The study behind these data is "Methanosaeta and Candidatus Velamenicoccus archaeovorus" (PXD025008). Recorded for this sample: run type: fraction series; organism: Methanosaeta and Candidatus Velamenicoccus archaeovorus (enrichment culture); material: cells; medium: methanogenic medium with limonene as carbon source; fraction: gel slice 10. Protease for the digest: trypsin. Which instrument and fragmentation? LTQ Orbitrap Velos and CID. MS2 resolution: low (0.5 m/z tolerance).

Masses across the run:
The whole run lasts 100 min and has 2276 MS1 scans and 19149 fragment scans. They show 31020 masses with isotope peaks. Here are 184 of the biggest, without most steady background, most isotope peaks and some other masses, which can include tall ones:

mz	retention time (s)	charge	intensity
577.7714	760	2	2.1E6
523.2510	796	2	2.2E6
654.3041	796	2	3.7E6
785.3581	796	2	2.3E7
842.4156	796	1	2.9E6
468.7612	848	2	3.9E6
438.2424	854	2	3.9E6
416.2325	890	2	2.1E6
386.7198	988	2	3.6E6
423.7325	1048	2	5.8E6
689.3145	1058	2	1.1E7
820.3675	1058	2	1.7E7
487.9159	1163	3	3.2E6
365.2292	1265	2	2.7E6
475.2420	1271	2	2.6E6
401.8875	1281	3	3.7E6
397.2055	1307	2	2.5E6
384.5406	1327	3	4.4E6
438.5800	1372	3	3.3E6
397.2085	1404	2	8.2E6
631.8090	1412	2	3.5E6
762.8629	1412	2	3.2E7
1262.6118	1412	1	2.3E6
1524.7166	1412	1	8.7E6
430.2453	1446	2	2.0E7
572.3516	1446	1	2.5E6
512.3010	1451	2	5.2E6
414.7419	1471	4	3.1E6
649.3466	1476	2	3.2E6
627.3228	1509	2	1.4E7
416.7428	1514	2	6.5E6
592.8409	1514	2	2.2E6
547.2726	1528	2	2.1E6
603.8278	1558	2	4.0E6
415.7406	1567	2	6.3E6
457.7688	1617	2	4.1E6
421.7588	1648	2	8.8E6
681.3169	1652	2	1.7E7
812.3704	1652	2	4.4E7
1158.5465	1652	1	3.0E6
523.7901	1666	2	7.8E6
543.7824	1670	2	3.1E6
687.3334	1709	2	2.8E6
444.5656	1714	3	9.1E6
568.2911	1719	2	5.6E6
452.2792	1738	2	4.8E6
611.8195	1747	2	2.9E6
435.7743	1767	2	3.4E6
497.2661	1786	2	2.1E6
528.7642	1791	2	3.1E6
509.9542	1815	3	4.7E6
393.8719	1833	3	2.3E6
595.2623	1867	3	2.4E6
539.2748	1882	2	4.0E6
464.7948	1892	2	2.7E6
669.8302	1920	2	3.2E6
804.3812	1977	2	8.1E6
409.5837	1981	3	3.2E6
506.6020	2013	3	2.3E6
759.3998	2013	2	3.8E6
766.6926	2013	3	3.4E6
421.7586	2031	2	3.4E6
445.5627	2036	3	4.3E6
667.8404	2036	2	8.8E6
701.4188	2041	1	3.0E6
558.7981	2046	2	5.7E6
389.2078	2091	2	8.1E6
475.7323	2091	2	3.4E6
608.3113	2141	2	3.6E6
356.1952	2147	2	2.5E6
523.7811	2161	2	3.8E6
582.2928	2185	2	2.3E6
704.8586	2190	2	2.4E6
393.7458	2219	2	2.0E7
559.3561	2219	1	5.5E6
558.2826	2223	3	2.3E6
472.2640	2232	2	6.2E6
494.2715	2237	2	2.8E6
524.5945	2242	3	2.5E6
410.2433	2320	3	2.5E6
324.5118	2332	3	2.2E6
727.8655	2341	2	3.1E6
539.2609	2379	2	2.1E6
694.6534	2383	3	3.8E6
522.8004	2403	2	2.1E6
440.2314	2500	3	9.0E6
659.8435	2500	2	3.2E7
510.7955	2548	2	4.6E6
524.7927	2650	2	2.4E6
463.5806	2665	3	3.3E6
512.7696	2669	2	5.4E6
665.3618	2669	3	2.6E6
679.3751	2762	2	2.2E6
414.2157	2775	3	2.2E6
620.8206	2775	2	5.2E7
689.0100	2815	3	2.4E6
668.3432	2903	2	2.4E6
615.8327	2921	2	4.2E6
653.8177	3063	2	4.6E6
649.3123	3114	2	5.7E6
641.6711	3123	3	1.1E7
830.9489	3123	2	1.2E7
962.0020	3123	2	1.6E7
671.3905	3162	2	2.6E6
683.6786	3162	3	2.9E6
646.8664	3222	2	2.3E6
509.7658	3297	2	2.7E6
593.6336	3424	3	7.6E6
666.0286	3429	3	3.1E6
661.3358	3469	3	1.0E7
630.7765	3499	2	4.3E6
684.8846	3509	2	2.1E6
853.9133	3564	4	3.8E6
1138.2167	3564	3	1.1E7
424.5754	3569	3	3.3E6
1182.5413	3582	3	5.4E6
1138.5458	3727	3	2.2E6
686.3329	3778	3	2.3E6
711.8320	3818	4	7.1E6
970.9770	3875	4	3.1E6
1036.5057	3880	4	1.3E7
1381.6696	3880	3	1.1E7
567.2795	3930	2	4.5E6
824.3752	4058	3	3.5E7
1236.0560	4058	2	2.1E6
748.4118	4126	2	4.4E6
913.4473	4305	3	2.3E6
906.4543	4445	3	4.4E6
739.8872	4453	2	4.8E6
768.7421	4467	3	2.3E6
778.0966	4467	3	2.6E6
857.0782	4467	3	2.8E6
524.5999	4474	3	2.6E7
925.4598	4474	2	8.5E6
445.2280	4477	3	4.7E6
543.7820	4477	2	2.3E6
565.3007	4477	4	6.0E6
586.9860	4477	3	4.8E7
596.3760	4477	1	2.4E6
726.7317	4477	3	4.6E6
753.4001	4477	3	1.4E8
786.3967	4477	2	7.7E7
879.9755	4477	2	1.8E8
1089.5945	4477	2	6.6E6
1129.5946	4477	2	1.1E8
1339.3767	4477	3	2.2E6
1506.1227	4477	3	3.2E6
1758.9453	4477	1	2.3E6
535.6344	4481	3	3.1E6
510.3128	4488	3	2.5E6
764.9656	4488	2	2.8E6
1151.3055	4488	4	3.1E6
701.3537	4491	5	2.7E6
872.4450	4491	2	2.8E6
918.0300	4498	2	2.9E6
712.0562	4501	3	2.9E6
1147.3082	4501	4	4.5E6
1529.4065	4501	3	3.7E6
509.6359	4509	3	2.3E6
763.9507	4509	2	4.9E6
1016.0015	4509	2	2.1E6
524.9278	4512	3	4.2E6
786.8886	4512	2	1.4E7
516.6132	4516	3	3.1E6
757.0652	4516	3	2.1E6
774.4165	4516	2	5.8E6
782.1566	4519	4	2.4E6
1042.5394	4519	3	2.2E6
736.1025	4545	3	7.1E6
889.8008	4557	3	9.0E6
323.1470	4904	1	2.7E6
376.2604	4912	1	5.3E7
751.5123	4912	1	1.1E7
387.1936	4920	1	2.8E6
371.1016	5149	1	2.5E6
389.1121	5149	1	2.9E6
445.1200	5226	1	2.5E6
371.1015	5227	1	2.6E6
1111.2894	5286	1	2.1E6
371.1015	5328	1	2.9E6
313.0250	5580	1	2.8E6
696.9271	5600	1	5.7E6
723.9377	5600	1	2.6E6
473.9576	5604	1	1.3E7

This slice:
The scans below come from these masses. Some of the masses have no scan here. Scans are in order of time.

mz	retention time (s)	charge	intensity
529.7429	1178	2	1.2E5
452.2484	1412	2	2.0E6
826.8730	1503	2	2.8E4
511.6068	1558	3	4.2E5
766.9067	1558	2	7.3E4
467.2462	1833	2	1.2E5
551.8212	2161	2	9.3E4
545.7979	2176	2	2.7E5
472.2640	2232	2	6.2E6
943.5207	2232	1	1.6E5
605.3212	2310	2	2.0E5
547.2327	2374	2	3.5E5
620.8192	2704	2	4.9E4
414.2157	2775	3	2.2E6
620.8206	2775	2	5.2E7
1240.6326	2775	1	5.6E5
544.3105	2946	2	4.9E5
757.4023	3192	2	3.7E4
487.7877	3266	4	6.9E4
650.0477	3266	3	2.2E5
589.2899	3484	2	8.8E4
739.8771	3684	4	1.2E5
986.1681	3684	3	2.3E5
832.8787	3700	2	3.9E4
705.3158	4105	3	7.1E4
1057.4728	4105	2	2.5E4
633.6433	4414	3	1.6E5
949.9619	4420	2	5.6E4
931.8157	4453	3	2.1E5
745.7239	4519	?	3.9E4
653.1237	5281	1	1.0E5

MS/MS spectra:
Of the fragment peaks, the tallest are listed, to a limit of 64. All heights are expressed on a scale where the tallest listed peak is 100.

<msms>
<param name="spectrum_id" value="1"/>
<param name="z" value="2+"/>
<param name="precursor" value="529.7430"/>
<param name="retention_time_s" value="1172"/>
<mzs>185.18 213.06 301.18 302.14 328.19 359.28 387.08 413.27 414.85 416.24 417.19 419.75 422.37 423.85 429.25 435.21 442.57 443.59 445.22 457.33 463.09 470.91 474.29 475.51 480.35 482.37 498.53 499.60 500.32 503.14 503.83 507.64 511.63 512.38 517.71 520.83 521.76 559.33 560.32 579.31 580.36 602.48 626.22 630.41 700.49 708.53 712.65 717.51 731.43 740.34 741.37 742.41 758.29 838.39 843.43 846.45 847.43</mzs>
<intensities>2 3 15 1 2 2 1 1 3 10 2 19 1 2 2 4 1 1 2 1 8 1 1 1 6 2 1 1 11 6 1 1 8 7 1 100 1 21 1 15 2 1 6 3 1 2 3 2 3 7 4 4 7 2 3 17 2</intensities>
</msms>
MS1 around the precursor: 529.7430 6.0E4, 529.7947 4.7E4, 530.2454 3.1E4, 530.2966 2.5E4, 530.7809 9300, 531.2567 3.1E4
Proposed sequence: QSTYYDPGK
Estimated confidence: confident
Other contenders: none
Peak labels: y3+ 301.18 | y4+ 416.24 | y4+ 13C 417.19 | b4-NH3+ 463.09 | b4+ 480.35 | p-H2O++ 520.83 | y5+ 579.31 | y5+ 13C 580.36 | b5-NH3+ 626.22 | b6-H2O+ 740.34 | b6+ 758.29 | b7-NH3+ 838.39 | y7+ 843.43

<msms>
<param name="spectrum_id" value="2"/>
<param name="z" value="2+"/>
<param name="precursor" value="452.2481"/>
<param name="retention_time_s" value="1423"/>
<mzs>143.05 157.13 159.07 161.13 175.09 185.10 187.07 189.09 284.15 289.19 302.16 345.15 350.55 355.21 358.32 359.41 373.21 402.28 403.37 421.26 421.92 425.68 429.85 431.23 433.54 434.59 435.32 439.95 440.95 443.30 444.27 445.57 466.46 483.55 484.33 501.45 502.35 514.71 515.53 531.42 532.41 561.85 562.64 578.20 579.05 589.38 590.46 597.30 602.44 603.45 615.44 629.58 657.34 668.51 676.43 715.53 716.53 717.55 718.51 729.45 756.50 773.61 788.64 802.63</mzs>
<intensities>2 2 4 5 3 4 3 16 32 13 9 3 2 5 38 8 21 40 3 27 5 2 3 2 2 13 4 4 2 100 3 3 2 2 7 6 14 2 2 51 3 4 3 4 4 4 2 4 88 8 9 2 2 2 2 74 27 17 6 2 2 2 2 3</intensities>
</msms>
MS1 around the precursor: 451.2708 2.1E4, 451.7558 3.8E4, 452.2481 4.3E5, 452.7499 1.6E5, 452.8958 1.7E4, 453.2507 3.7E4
Proposed sequence: TSLAEINR
Estimated confidence: confident
Other contenders: none
Peak labels: y1-H2O+ 157.13 | a2+ 161.13 | y1+ 175.09 | b2+ 189.09 | b3-H2O+ 284.15 | y2+ 289.19 | b3+ 302.16 | b4-H2O+ 355.21 | y6++ 358.32 | b4+ 373.21 | y3+ 402.28 | y3+ 13C 403.37 | p-H2O++ 443.30 | b5-H2O+ 484.33 | b5+ 502.35 | y4+ 531.42 | y4+ 13C 532.41 | b6-H2O+ 597.30 | y5+ 602.44 | y5+ 13C 603.45 | b6+ 615.44 | y6+ 715.53 | y6+ 13C 716.53 | b7+ 729.45 | y7+ 802.63

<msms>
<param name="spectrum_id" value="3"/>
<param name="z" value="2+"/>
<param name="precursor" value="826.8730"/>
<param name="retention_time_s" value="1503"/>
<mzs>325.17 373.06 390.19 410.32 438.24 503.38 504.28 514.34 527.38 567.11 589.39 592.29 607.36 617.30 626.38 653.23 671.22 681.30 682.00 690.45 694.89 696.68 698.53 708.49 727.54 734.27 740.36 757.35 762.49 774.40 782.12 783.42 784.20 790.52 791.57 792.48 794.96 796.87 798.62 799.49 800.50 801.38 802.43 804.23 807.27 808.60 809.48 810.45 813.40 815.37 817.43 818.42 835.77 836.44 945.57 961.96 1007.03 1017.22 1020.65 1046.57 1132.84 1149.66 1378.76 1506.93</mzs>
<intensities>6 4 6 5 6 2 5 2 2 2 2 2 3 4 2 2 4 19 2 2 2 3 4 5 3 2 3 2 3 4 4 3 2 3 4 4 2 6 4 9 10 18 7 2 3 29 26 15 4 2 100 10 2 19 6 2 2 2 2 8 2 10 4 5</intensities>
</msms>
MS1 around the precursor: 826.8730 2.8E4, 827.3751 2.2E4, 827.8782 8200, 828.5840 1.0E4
Proposed sequence: YLNSETQPSETQQQ
Estimated confidence: confident
Other contenders: none
Peak labels: y4+ 504.28 | b5-H2O+ 589.39 | b5+ 607.36 | b6-H2O+ 690.45 | b6+ 708.49 | y7-H2O+ 799.49 | y7-NH3+ 800.50 | y7+ 817.43 | y7+ 13C 818.42 | b7+ 836.44 | y8+ 945.57 | b9+ 1020.65 | y9+ 1046.57 | b10+ 1149.66 | b12+ 1378.76 | b13+ 1506.93

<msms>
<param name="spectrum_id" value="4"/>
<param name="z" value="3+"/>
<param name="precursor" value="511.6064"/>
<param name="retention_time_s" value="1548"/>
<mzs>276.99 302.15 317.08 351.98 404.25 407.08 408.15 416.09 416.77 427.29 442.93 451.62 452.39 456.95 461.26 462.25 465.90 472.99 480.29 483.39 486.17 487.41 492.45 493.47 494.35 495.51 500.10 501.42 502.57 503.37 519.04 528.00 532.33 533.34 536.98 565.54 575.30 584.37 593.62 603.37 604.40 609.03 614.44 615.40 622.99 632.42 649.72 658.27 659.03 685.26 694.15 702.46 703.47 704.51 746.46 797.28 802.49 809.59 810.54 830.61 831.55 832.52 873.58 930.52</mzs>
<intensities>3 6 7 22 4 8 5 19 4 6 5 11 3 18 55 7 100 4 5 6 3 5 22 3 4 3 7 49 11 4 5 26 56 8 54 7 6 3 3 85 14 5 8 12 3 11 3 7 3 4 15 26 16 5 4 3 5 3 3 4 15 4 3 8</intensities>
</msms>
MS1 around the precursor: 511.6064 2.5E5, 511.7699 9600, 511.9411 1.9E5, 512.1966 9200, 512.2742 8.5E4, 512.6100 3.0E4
Proposed sequence: KSTPFAAQVAAGDAAK
Estimated confidence: confident
Other contenders: none
Peak labels: y8++ 351.98 | y4+ 404.25 | y9++ or b8++ 416.09 | y10++ 451.62 | b9-H2O++ 456.95 | y5+ 461.26 | y5+ 13C 462.25 | b9++ 465.90 | b10-H2O++ 492.45 | b10++ 501.42 | b11-H2O++ 528.00 | y6+ 532.33 | y6+ 13C 533.34 | b11++ 536.98 | y7+ 603.37 | y13++ 609.03 | b6-NH3+ 615.40 | b13++ 622.99 | b6+ 632.42 | b15++ or y15-H2O++ 694.15 | y8+ 702.46 | y9+ 830.61 | b8+ 831.55 | b8+ 13C 832.52 | b9+ 930.52

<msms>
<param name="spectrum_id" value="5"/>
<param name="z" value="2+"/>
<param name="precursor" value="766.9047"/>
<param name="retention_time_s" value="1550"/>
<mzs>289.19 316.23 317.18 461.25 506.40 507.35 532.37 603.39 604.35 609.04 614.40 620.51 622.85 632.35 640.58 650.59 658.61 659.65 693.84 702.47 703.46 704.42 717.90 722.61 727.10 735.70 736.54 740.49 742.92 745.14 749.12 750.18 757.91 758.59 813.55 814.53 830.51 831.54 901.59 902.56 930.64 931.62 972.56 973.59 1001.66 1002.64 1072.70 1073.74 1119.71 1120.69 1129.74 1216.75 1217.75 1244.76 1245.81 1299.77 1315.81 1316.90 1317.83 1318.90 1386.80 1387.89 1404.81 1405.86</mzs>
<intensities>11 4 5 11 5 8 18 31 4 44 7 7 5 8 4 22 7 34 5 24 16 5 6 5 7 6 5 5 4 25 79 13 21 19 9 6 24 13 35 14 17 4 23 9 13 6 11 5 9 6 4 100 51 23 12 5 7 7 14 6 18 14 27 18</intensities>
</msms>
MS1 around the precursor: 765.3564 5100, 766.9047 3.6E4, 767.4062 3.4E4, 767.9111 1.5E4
Same neutral mass as scan 4, in a different charge state and at about the same time. The peaks in common include that scan's b8+, b9+, y5+, y6+, y7+, y8+, y9+ and y13++.
Proposed sequence: KSTPFAAQVAAGDAAK
Estimated confidence: confident
Other contenders: none
Peak labels: y3+ or a3+ 289.19 | b3+ 317.18 | y5+ 461.25 | y6+ 532.37 | y7+ 603.39 | y13++ 609.04 | b6-H2O+ 614.40 | b6+ 632.35 | y14-H2O++ 650.59 | y14++ 659.65 | y8+ 702.47 | b7+ 703.46 | b7+ 13C 704.42 | p-H2O++ 757.91 | b8-H2O+ or y9-NH3+ 813.55 | y9+ 830.51 | b8+ 831.54 | y10+ 901.59 | y10+ 13C 902.56 | b9+ 930.64 | b9+ 13C 931.62 | y11+ 972.56 | y11+ 13C 973.59 | b10+ 1001.66 | b10+ 13C 1002.64 | b11+ 1072.70 | b11+ 13C 1073.74 | y12+ 1119.71 | y12+ 13C 1120.69 | b12+ 1129.74 | y13+ 1216.75 | y13+ 13C 1217.75 | b13+ 1244.76 | b13+ 13C 1245.81 | y14-H2O+ 1299.77 | b14+ 1315.81 | b14+ 13C 1316.90 | y14+ 1317.83 | y14+ 13C 1318.90 | b15+ 1386.80 | b15+ 13C 1387.89 | y15+ 1404.81 | y15+ 13C 1405.86

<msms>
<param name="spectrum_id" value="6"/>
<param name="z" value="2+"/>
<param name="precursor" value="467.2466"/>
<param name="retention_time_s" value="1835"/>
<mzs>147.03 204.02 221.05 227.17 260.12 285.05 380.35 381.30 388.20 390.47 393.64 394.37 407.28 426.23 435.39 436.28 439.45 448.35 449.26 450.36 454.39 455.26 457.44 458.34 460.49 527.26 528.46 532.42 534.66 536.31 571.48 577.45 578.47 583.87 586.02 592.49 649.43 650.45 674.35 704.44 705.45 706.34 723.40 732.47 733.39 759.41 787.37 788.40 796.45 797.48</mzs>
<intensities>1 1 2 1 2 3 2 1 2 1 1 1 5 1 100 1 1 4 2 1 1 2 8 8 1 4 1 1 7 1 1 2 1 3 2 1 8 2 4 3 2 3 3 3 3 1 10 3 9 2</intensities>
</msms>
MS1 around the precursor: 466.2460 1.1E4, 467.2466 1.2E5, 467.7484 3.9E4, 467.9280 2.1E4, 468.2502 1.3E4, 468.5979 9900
Proposed sequence: HM(+15.99)LEFLK
Estimated confidence: confident
Other contenders: none
Peak labels: b2+ 285.05 | y3+ 407.28 | b4+ 527.26 | b4+ 13C 528.46 | y5+ 649.43 | y5+ 13C 650.45 | b5+ 674.35 | b6+ 787.37 | b6+ 13C 788.40 | y6+ 796.45 | y6+ 13C 797.48

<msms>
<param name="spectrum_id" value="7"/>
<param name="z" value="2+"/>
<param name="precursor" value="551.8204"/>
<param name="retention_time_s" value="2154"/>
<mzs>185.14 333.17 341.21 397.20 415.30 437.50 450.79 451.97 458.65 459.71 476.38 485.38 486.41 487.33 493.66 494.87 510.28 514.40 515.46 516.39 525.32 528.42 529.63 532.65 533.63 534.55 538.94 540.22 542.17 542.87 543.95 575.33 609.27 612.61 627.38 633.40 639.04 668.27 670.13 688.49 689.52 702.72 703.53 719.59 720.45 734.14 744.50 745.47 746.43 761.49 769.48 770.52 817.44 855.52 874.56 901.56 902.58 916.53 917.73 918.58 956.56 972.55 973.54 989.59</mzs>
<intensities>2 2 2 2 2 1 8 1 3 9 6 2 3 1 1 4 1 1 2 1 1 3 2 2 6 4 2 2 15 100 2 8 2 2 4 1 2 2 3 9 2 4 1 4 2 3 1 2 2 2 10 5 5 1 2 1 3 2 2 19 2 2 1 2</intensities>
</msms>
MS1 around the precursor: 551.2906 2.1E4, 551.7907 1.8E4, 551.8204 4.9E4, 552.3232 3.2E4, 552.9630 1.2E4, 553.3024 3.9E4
Proposed sequence: IATELVEVTK
Estimated confidence: confident
Other contenders: none
Peak labels: b2+ 185.14 | b4+ 415.30 | y8-H2O++ 450.79 | y8++ 459.71 | y4+ 476.38 | b5+ 528.42 | p-H2O++ 542.87 | y5+ 575.33 | b6+ 627.38 | y6+ 688.49 | y6+ 13C 689.52 | y7+ 817.44 | y8+ 918.58 | y9+ 989.59

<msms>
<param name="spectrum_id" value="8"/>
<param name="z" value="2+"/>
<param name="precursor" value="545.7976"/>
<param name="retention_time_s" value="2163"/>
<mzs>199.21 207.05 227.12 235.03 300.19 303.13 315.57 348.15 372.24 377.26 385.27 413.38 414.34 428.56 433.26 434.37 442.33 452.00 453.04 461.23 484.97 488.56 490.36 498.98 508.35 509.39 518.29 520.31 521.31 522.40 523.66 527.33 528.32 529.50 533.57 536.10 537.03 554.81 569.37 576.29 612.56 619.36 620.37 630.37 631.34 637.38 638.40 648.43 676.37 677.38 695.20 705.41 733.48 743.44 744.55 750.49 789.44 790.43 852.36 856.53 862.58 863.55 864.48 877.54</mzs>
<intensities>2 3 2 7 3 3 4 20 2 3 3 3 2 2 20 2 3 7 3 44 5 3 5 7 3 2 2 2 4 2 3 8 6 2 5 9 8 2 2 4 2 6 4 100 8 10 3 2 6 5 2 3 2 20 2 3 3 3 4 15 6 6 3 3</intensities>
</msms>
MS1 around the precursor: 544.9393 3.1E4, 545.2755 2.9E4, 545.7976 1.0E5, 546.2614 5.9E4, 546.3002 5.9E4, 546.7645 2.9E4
Proposed sequence: YAIIPGTAER
Estimated confidence: fairly confident
Other contenders: none
Peak labels: a2+ 207.05 | b2+ 235.03 | b3+ 348.15 | a4+ 433.26 | b4+ 461.23 | y6+ 630.37 | y6+ 13C 631.34 | y7+ 743.44 | y7+ 13C 744.55 | y8+ 856.53

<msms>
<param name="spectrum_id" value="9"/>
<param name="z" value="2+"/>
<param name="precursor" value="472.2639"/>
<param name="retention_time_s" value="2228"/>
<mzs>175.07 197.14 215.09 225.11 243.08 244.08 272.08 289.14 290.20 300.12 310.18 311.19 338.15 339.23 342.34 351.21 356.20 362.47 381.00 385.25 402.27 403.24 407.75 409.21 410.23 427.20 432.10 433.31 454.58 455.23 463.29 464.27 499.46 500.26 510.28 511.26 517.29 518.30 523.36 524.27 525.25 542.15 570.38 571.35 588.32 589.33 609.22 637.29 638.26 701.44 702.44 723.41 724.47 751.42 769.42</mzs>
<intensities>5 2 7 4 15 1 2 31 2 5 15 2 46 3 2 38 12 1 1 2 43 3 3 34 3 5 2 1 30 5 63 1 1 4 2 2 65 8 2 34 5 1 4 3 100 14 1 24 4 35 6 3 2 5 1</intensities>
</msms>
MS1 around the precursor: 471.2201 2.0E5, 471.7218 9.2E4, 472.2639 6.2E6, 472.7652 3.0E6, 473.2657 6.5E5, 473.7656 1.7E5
Proposed sequence: ELIADLNR
Estimated confidence: confident
Other contenders: none
Peak labels: y1+ 175.07 | a2+ 215.09 | b2-H2O+ 225.11 | b2+ 243.08 | y2+ 289.14 | b3-H2O+ 338.15 | y6++ 351.21 | b3+ 356.20 | y3+ 402.27 | y3+ 13C 403.24 | y7++ 407.75 | b4-H2O+ 409.21 | b4+ 427.20 | p-H2O++ 463.29 | y4-NH3+ 500.26 | y4+ 517.29 | y4+ 13C 518.30 | b5-H2O+ 524.27 | y5-H2O+ 570.38 | y5+ 588.32 | y5+ 13C 589.33 | b6-H2O+ 637.29 | b6-H2O+ 13C 638.26 | y6+ 701.44 | y6+ 13C 702.44 | b7-H2O+ 751.42 | b7+ 769.42

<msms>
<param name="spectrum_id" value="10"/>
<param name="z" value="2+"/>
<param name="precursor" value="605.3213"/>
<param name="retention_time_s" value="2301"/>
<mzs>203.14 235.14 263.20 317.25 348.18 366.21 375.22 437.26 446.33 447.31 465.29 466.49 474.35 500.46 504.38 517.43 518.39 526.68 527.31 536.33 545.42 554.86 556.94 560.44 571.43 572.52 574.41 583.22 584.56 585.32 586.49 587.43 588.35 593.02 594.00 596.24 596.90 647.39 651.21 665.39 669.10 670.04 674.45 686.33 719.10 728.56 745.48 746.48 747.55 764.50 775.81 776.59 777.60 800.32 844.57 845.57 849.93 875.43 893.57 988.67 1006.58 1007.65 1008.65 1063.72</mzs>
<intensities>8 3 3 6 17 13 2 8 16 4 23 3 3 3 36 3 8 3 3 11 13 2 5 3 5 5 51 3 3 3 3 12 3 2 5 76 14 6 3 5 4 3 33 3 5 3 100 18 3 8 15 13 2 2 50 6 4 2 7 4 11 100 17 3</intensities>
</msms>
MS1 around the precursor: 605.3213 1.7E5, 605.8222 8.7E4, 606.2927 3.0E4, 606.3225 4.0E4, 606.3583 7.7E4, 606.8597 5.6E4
Proposed sequence: TTYVAEVELGK
Estimated confidence: confident
Other contenders: none
Peak labels: b2+ 203.14 | y3+ 317.25 | b3-H2O+ 348.18 | b3+ 366.21 | a4+ 437.26 | y4+ 446.33 | b4+ 465.29 | y9++ 504.38 | b5-H2O+ 518.39 | y5-H2O+ 527.31 | b5+ 536.33 | y5+ 545.42 | y10++ 554.86 | p-H2O++ 596.24 | b6-H2O+ 647.39 | b6+ 665.39 | y6+ 674.45 | y7+ 745.48 | b7+ 764.50 | y8+ 844.57 | y8+ 13C 845.57 | b8-H2O+ 875.43 | b8+ 893.57 | b9+ 1006.58 | y9+ 1007.65 | y9+ 13C 1008.65 | b10+ 1063.72

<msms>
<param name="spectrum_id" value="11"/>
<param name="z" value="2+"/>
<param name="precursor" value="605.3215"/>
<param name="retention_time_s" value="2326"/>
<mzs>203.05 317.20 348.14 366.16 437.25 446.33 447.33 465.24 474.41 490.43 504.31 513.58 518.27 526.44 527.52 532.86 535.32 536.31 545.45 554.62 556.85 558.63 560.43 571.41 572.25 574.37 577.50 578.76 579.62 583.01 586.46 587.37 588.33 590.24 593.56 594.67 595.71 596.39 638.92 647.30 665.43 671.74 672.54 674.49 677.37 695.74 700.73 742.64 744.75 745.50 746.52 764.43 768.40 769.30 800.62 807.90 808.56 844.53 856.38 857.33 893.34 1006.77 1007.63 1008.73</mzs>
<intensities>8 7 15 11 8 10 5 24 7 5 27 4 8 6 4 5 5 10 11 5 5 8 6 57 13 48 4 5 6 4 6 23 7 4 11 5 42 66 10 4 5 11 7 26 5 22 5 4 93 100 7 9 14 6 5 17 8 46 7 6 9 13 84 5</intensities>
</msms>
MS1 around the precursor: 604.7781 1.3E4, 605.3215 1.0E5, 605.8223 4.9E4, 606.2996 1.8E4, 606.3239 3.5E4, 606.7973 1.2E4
Same precursor as scan 10 and at about the same time. The peaks in common include that scan's y3+, y4+, y5+, y6+, y7+, y8+, y9+ and y9++.
Proposed sequence: TTYVAEVELGK
Estimated confidence: confident
Other contenders: none
Peak labels: b2+ 203.05 | y3+ 317.20 | b3-H2O+ 348.14 | b3+ 366.16 | a4+ 437.25 | y4+ 446.33 | b4+ 465.24 | y9++ 504.31 | b5-H2O+ 518.27 | b5+ 536.31 | y5+ 545.45 | p-H2O++ 596.39 | b6-H2O+ 647.30 | b6+ 665.43 | y6+ 674.49 | y7+ 745.50 | b7+ 764.43 | y8+ 844.53 | y9+ 1007.63 | y9+ 13C 1008.73

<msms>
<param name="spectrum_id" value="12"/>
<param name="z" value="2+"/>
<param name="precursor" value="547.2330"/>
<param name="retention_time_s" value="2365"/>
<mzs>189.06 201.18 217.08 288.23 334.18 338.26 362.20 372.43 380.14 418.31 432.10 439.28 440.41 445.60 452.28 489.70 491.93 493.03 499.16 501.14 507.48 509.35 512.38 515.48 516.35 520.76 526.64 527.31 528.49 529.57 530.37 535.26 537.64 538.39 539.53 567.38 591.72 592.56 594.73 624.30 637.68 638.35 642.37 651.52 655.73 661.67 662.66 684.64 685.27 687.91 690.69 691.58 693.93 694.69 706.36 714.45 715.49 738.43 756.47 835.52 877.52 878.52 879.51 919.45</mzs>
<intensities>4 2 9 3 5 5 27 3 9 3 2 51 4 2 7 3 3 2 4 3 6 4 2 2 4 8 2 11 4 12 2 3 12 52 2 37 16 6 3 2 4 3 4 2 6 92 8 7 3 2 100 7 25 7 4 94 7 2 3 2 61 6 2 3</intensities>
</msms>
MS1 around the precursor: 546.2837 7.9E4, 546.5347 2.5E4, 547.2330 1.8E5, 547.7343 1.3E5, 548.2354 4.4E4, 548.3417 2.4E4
Proposed sequence: DTYFDNYR
Estimated confidence: confident
Other contenders: none
Peak labels: b2+ 217.08 | y2+ 338.26 | b3-H2O+ 362.20 | b3+ 380.14 | y6++ 439.28 | y3+ 452.28 | b4-H2O+ 509.35 | b4+ 527.31 | b4+ 13C 528.49 | p-H2O++ 538.39 | y4+ 567.38 | b5-H2O+ 624.30 | b5+ 642.37 | y5+ 714.45 | y5+ 13C 715.49 | b6-H2O+ 738.43 | b6+ 756.47 | y6+ 877.52 | y6+ 13C 878.52 | b7+ 919.45

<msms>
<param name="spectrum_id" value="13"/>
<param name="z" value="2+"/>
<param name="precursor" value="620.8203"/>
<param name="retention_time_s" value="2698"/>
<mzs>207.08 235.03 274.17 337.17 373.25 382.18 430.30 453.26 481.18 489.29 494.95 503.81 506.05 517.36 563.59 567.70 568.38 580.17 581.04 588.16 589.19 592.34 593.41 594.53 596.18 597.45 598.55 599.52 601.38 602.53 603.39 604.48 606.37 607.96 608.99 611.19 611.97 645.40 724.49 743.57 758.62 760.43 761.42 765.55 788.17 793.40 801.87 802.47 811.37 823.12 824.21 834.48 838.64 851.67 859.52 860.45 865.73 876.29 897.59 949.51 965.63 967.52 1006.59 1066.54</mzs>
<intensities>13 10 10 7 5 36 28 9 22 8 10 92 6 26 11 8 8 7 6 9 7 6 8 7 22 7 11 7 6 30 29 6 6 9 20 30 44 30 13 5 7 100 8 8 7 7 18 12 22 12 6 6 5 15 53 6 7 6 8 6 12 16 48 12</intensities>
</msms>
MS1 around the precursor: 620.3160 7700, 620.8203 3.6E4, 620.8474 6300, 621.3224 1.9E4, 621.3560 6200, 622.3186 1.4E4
Proposed sequence: SFFVDQSGVVR
Estimated confidence: confident
Other contenders: none
Peak labels: a2+ 207.08 | b2+ 235.03 | y2+ 274.17 | y3+ 373.25 | b3+ 382.18 | y4+ 430.30 | a4+ 453.26 | b4+ 481.18 | y9-H2O++ 494.95 | y9++ 503.81 | y5+ 517.36 | y10-H2O++ or a5+ 568.38 | b5+ 596.18 | p-H2O++ 611.97 | y6+ 645.40 | b6+ 724.49 | y7+ 760.43 | y7+ 13C 761.42 | b7-H2O+ 793.40 | b7+ 811.37 | y8+ 859.52 | y8+ 13C 860.45 | b9-H2O+ 949.51 | b9+ 967.52 | y9+ 1006.59 | b10+ 1066.54

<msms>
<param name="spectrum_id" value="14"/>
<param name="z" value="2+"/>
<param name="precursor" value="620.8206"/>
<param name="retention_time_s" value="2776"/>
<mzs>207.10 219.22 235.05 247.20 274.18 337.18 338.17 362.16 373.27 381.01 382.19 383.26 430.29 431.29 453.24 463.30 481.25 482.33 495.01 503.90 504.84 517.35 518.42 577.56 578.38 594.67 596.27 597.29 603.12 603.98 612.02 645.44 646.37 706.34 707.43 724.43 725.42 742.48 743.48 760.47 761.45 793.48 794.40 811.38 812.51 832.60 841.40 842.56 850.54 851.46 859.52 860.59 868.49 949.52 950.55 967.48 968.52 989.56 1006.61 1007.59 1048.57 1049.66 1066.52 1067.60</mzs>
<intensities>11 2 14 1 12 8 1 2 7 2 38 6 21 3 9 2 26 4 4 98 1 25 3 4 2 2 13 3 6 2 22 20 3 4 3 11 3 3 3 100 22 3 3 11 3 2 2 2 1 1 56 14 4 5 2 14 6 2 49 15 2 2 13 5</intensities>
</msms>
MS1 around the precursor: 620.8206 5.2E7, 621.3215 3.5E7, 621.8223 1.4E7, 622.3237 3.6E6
Same precursor as scan 13. The peaks in common include that scan's y3+, y4+, y5+, y6+, y7+, y8+, y9+ and y9++.
Proposed sequence: SFFVDQSGVVR
Estimated confidence: confident
Other contenders: none
Peak labels: a2+ 207.10 | b2+ 235.05 | y2+ 274.18 | y3+ 373.27 | b3+ 382.19 | b3+ 13C 383.26 | y4+ 430.29 | y4+ 13C 431.29 | a4+ 453.24 | b4+ 481.25 | b4+ 13C 482.33 | y9++ 503.90 | y5+ 517.35 | y5+ 13C 518.42 | y10++ 577.56 | b5+ 596.27 | b5+ 13C 597.29 | p-H2O++ 612.02 | y6+ 645.44 | y6+ 13C 646.37 | b6-H2O+ 706.34 | b6+ 724.43 | b6+ 13C 725.42 | y7-H2O+ 742.48 | y7-NH3+ 743.48 | y7+ 760.47 | y7+ 13C 761.45 | b7-H2O+ 793.48 | b7+ 811.38 | b7+ 13C 812.51 | y8+ 859.52 | y8+ 13C 860.59 | b8+ 868.49 | b9-H2O+ 949.52 | b9+ 967.48 | b9+ 13C 968.52 | y9+ 1006.61 | y9+ 13C 1007.59 | b10-H2O+ 1048.57 | b10+ 1066.52 | b10+ 13C 1067.60

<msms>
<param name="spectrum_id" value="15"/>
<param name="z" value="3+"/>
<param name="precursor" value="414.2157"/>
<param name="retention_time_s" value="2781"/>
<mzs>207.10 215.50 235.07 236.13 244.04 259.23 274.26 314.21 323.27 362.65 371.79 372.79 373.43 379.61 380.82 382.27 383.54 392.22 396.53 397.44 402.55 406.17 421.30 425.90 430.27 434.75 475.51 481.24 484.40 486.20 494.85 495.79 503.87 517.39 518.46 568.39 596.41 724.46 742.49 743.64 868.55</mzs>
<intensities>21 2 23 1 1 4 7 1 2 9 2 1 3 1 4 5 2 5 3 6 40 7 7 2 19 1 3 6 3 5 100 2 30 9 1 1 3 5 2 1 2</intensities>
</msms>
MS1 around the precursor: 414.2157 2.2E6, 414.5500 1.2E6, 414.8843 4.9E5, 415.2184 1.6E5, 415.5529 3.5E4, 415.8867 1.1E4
The same neutral mass as scan 13, in a different charge state. Shared peaks include scan 13's b3+, b4+, b5+, b6+, y2+, y3+, y5+ and y9++.
Proposed sequence: SFFVDQSGVVR
Estimated confidence: confident
Other contenders: none
Peak labels: a2+ 207.10 | b2+ 235.07 | y5++ 259.23 | y2+ 274.26 | b6++ 362.65 | y7-H2O++ 371.79 | y3+ 373.43 | y7++ 380.82 | b3+ 382.27 | b7-H2O++ 397.44 | b7++ 406.17 | b8-H2O++ 425.90 | y4+ or y8++ 430.27 | b4+ 481.24 | b9++ 484.40 | y9-H2O++ 494.85 | y9++ 503.87 | y5+ 517.39 | y5+ 13C 518.46 | b5+ 596.41 | b6+ 724.46 | y7-H2O+ 742.49 | y7-H2O+ 13C 743.64 | b8+ 868.55

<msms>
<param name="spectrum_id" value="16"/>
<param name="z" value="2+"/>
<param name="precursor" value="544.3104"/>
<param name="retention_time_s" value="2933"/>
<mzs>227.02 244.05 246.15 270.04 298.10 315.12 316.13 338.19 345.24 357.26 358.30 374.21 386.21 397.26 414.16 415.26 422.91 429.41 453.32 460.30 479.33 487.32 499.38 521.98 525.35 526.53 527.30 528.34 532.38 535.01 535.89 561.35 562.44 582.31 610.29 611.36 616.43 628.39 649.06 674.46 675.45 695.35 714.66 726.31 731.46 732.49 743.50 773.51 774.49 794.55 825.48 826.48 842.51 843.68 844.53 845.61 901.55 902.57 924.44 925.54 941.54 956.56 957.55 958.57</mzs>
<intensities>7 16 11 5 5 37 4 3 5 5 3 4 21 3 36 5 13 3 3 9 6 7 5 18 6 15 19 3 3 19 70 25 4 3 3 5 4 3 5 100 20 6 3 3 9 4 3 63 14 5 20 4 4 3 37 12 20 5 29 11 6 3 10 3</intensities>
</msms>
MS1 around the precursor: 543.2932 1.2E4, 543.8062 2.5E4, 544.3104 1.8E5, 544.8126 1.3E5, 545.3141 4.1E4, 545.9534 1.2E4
Proposed sequence: no reliable match

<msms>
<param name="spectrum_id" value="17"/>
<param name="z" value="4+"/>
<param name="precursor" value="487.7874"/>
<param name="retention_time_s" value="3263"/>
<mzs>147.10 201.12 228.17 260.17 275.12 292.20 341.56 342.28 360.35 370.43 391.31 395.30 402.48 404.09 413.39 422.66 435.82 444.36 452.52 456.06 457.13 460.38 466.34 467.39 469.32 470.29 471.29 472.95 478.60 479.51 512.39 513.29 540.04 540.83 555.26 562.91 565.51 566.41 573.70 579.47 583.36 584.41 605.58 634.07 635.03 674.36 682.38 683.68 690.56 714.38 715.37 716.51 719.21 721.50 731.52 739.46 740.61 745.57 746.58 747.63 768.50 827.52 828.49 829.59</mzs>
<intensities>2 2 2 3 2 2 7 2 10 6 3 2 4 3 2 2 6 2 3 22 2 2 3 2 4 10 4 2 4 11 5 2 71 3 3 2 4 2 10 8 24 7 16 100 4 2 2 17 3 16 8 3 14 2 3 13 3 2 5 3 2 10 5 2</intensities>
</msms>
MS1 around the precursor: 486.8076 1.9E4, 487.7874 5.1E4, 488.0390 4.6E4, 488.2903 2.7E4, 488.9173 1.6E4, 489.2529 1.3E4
Proposed sequence: LVSLVAVGMPAEIPAPQKK
Estimated confidence: confident
Other contenders: none
Peak labels: y10+++ 360.35 | b4-H2O+ 395.30 | b9++ 435.82 | y8++ or y13+++ 456.06 | b5+ 512.39 | b5+ 13C 513.29 | y10++ 540.04 | b6+ 583.36 | y11++ 605.58 | y12++ 634.07 | b7+ 682.38 | y13++ 683.68 | y14++ 719.21 | b8+ 739.46 | b8+ 13C 740.61 | y15++ 768.50

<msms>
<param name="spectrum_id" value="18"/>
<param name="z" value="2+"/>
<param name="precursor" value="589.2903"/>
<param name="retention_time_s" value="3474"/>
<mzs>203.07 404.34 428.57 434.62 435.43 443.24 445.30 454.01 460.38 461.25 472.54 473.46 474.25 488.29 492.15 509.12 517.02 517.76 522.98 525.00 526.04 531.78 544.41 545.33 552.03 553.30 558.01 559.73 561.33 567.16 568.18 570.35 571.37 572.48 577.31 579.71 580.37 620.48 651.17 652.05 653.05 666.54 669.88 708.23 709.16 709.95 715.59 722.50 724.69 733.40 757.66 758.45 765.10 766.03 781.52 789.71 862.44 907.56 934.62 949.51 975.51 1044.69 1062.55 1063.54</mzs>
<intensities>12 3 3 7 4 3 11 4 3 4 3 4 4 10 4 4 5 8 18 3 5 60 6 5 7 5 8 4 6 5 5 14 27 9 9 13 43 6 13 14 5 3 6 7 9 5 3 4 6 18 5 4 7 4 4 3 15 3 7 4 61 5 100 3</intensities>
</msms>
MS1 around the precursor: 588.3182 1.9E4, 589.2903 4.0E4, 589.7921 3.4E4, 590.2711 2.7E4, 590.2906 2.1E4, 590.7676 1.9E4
Proposed sequence: DDKNFLELSP
Estimated confidence: confident
Other contenders: none
Peak labels: a2+ or y2+ 203.07 | y4+ 445.30 | y8++ 474.25 | b8++ 488.29 | y9-H2O++ or b9-H2O++ 522.98 | y9++ or b9++ 531.78 | p-H2O++ 580.37 | b6+ 733.40 | b7+ 862.44 | b8+ 975.51 | y9+ 1062.55 | y9+ 13C 1063.54

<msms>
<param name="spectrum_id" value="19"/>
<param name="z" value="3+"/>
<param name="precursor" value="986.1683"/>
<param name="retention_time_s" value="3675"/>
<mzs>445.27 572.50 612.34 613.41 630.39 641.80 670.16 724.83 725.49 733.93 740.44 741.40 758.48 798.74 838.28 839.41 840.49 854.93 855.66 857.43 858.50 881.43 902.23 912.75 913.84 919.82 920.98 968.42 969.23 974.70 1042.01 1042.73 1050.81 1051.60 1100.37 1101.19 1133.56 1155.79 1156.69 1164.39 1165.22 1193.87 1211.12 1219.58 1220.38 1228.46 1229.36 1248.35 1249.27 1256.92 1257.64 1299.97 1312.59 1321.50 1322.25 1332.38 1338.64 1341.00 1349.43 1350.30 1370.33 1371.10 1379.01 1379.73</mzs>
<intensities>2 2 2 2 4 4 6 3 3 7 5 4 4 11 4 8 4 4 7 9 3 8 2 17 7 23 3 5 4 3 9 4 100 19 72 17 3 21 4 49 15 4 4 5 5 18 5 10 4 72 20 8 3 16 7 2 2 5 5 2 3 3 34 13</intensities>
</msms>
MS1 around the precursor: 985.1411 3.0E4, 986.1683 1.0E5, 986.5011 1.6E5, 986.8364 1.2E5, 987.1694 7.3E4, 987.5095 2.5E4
Proposed sequence: SLDEGQQVEFDIEQGPKGEQAVNVVKL
Estimated confidence: confident
Other contenders: none
Peak labels: b4+ 445.27 | y5+ 572.50 | b6-H2O+ 612.34 | b6+ 630.39 | y13++ 670.16 | b7+ 758.48 | y15++ 798.74 | b8-H2O+ 839.41 | b8-H2O+ 13C 840.49 | y16++ 854.93 | b8+ 857.43 | b8+ 13C 858.50 | y24+++ 881.43 | y17++ 912.75 | y25+++ 919.82 | b9-H2O+ 968.42 | b9-H2O+ 13C 969.23 | y19-NH3++ or y19-H2O++ 1042.01 | y19++ 1050.81 | y20++ 1100.37 | b10+ 1133.56 | y21++ 1164.39 | y22++ 1228.46 | b11+ or y23-NH3++ 1248.35 | y23++ 1256.92 | y24++ 1321.50 | y13+ 1338.64 | y25++ 1379.01

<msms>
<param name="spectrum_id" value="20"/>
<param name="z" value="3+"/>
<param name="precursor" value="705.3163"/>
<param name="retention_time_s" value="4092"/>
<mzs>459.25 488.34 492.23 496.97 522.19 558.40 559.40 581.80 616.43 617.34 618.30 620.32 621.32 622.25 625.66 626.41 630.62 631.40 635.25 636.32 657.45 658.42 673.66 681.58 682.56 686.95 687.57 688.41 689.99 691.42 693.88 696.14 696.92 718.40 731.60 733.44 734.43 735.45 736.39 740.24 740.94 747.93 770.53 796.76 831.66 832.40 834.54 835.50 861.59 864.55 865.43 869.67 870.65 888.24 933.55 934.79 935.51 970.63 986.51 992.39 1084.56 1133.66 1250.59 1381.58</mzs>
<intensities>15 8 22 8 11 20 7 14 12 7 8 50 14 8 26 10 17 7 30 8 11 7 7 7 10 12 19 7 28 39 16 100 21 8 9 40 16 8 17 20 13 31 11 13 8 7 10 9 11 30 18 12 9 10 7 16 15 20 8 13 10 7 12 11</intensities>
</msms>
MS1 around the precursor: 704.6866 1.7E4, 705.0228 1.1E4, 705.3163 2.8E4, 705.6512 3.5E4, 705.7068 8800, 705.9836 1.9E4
Proposed sequence: MNFELTEEQQMIQDMAR
Estimated confidence: confident
Other contenders: none
Peak labels: y4+ 492.23 | y8++ 496.97 | b4+ 522.19 | y10-H2O++ 616.43 | b5-NH3+ 618.30 | y5+ 620.32 | y5+ 13C 621.32 | y10++ or b10++ 625.66 | b5+ 635.25 | b5+ 13C 636.32 | b11-H2O++ 682.56 | y11++ 689.99 | b11++ 691.42 | b6-H2O+ 718.40 | y6+ 733.44 | y6+ 13C 734.43 | b6+ 736.39 | y12++ 740.24 | b12++ 747.93 | y14++ 861.59 | y7+ 864.55 | b14++ 869.67 | y15++ or b15++ 934.79 | b16++ 970.63 | y8+ or y16++ 992.39 | b10+ 1250.59 | b11+ 1381.58

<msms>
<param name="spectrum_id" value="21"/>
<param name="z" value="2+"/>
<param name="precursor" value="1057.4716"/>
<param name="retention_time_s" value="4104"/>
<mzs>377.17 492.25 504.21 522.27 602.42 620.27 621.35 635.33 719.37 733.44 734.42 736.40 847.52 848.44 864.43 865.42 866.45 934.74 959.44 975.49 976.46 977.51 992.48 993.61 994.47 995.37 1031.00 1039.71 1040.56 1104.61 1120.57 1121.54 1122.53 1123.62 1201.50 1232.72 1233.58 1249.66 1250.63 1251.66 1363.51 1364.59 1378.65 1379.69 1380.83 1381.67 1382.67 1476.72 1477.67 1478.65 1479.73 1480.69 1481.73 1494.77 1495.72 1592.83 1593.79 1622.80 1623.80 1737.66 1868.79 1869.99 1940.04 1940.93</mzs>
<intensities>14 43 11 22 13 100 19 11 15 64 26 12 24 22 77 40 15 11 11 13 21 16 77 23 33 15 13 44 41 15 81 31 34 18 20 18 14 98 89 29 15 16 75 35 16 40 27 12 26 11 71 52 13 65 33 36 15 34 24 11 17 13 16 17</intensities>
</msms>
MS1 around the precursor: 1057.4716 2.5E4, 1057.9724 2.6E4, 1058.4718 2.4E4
Same neutral mass as scan 20, in a different charge state and at about the same time. Recurring here: scan 20's b4+, b5+, b6+, b11+, y4+, y5+, y6+ and y7+.
Proposed sequence: MNFELTEEQQMIQDMAR
Estimated confidence: confident
Other contenders: none
Peak labels: y3+ 377.17 | y4+ 492.25 | b4-H2O+ 504.21 | b4+ 522.27 | y5-H2O+ 602.42 | y5+ 620.27 | y5+ 13C 621.35 | b5+ 635.33 | b6-NH3+ 719.37 | y6+ 733.44 | y6+ 13C 734.42 | b6+ 736.40 | y7-NH3+ or b7-H2O+ 847.52 | y7+ 864.43 | y8-NH3+ 975.49 | b8-H2O+ 976.46 | b8-H2O+ 13C 977.51 | y8+ 992.48 | y8+ 13C 993.61 | b8+ 994.47 | b8+ 13C 995.37 | b9-H2O+ 1104.61 | y9+ 1120.57 | y9+ 13C 1121.54 | b9+ 1122.53 | b9+ 13C 1123.62 | y10+ 1249.66 | b11-NH3+ 1364.59 | y11+ 1378.65 | y11+ 13C 1379.69 | b11+ 1381.67 | b11+ 13C 1382.67 | b12-H2O+ 1476.72 | b12-NH3+ 1477.67 | b12-NH3+ 13C 1478.65 | y12+ 1479.73 | y12+ 13C 1480.69 | b12+ 1494.77 | b12+ 13C 1495.72 | y13+ 1592.83 | y13+ 13C 1593.79 | b13+ 1622.80 | b13+ 13C 1623.80 | b14+ 1737.66 | b15+ 1868.79 | b15+ 13C 1869.99

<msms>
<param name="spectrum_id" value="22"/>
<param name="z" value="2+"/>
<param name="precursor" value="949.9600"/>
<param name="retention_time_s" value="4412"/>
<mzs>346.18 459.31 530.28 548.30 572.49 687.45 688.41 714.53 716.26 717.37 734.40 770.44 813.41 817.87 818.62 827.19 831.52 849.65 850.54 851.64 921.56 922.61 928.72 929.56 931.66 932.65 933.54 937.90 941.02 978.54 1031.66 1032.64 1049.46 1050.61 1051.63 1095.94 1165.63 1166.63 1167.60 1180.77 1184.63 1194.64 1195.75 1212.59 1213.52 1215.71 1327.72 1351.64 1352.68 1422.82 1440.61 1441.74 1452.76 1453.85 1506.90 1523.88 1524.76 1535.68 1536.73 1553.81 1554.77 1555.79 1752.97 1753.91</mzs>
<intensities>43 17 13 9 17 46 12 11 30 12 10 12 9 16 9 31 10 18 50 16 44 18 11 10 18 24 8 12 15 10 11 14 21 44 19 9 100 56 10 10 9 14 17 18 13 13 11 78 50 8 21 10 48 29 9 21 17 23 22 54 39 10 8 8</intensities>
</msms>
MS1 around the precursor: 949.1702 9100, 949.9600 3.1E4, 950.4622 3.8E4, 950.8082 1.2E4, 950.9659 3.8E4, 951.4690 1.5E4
Proposed sequence: FVEATWDEAYDLIAQK
Estimated confidence: confident
Other contenders: none
Peak labels: y3+ 346.18 | y4+ 459.31 | b5-H2O+ 530.28 | b5+ 548.30 | y5+ 572.49 | y6+ 687.45 | y6+ 13C 688.41 | b6+ 734.40 | y14++ 827.19 | b7-H2O+ 831.52 | y7+ 850.54 | y7+ 13C 851.64 | y8+ 921.56 | y8+ 13C 922.61 | p-H2O++ 941.02 | b8+ 978.54 | y9-H2O+ 1032.64 | b9+ 1049.46 | y9+ 1050.61 | y9+ 13C 1051.63 | y10+ 1165.63 | y10+ 13C 1166.63 | a10+ 1184.63 | b10-H2O+ 1194.64 | b10+ 1212.59 | b10+ 13C 1213.52 | b11+ 1327.72 | y11+ 1351.64 | y11+ 13C 1352.68 | b12-H2O+ 1422.82 | b12+ 1440.61 | b12+ 13C 1441.74 | y12+ 1452.76 | y12+ 13C 1453.85 | y13+ 1523.88 | y13+ 13C 1524.76 | b13-H2O+ 1535.68 | b13-H2O+ 13C 1536.73 | b13+ 1553.81 | b13+ 13C 1554.77 | b15+ 1752.97 | b15+ 13C 1753.91

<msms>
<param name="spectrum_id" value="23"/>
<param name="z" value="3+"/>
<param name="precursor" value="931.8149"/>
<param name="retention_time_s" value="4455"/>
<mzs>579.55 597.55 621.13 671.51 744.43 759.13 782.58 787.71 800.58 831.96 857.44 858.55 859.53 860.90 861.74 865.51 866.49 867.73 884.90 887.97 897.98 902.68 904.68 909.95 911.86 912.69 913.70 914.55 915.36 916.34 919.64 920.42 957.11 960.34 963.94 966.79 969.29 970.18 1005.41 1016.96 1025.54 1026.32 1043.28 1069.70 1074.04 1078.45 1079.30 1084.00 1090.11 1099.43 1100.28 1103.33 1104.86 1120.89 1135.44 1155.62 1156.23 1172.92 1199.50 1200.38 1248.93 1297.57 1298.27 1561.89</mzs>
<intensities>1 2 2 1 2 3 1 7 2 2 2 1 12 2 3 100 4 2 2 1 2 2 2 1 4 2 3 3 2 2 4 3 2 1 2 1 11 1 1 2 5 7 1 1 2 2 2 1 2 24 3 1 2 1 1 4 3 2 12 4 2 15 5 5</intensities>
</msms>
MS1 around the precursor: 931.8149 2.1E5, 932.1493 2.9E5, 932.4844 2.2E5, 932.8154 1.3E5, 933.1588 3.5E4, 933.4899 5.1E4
Proposed sequence: AEPVSLFIDTFGTGQASDEKIELAVR
Estimated confidence: fairly confident
Other contenders: none
Peak labels: b6+ 597.55 | y14++ 759.13 | y15++ 787.71 | y24-H2O+++ or y24-NH3+++ 859.53 | y24+++ 865.51 | y17++ 911.86 | y18++ 969.29 | y19++ 1025.54 | y20++ 1099.43 | y21++ 1155.62 | y22++ 1199.50 | y24++ 1297.57

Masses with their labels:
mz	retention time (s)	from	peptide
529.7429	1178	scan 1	QSTYYDPGK
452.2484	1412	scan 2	TSLAEINR
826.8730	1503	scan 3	YLNSETQPSETQQQ
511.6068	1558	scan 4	KSTPFAAQVAAGDAAK
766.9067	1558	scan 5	KSTPFAAQVAAGDAAK
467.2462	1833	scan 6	HM(+15.99)LEFLK
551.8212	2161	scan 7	IATELVEVTK
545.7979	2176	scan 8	YAIIPGTAER
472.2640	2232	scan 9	ELIADLNR
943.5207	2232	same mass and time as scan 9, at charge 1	ELIADLNR
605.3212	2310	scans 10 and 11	TTYVAEVELGK
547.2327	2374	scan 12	DTYFDNYR
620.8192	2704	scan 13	SFFVDQSGVVR
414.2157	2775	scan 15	SFFVDQSGVVR
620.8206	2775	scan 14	SFFVDQSGVVR
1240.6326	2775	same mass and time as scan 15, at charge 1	SFFVDQSGVVR
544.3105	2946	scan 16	unknown
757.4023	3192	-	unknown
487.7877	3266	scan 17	LVSLVAVGMPAEIPAPQKK
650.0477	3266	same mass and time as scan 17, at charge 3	LVSLVAVGMPAEIPAPQKK
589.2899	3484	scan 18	DDKNFLELSP
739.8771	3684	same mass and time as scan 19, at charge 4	SLDEGQQVEFDIEQGPKGEQAVNVVKL
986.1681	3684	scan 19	SLDEGQQVEFDIEQGPKGEQAVNVVKL
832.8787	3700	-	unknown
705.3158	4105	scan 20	MNFELTEEQQMIQDMAR
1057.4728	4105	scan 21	MNFELTEEQQMIQDMAR
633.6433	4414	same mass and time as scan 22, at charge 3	FVEATWDEAYDLIAQK
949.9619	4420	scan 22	FVEATWDEAYDLIAQK
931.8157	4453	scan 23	AEPVSLFIDTFGTGQASDEKIELAVR
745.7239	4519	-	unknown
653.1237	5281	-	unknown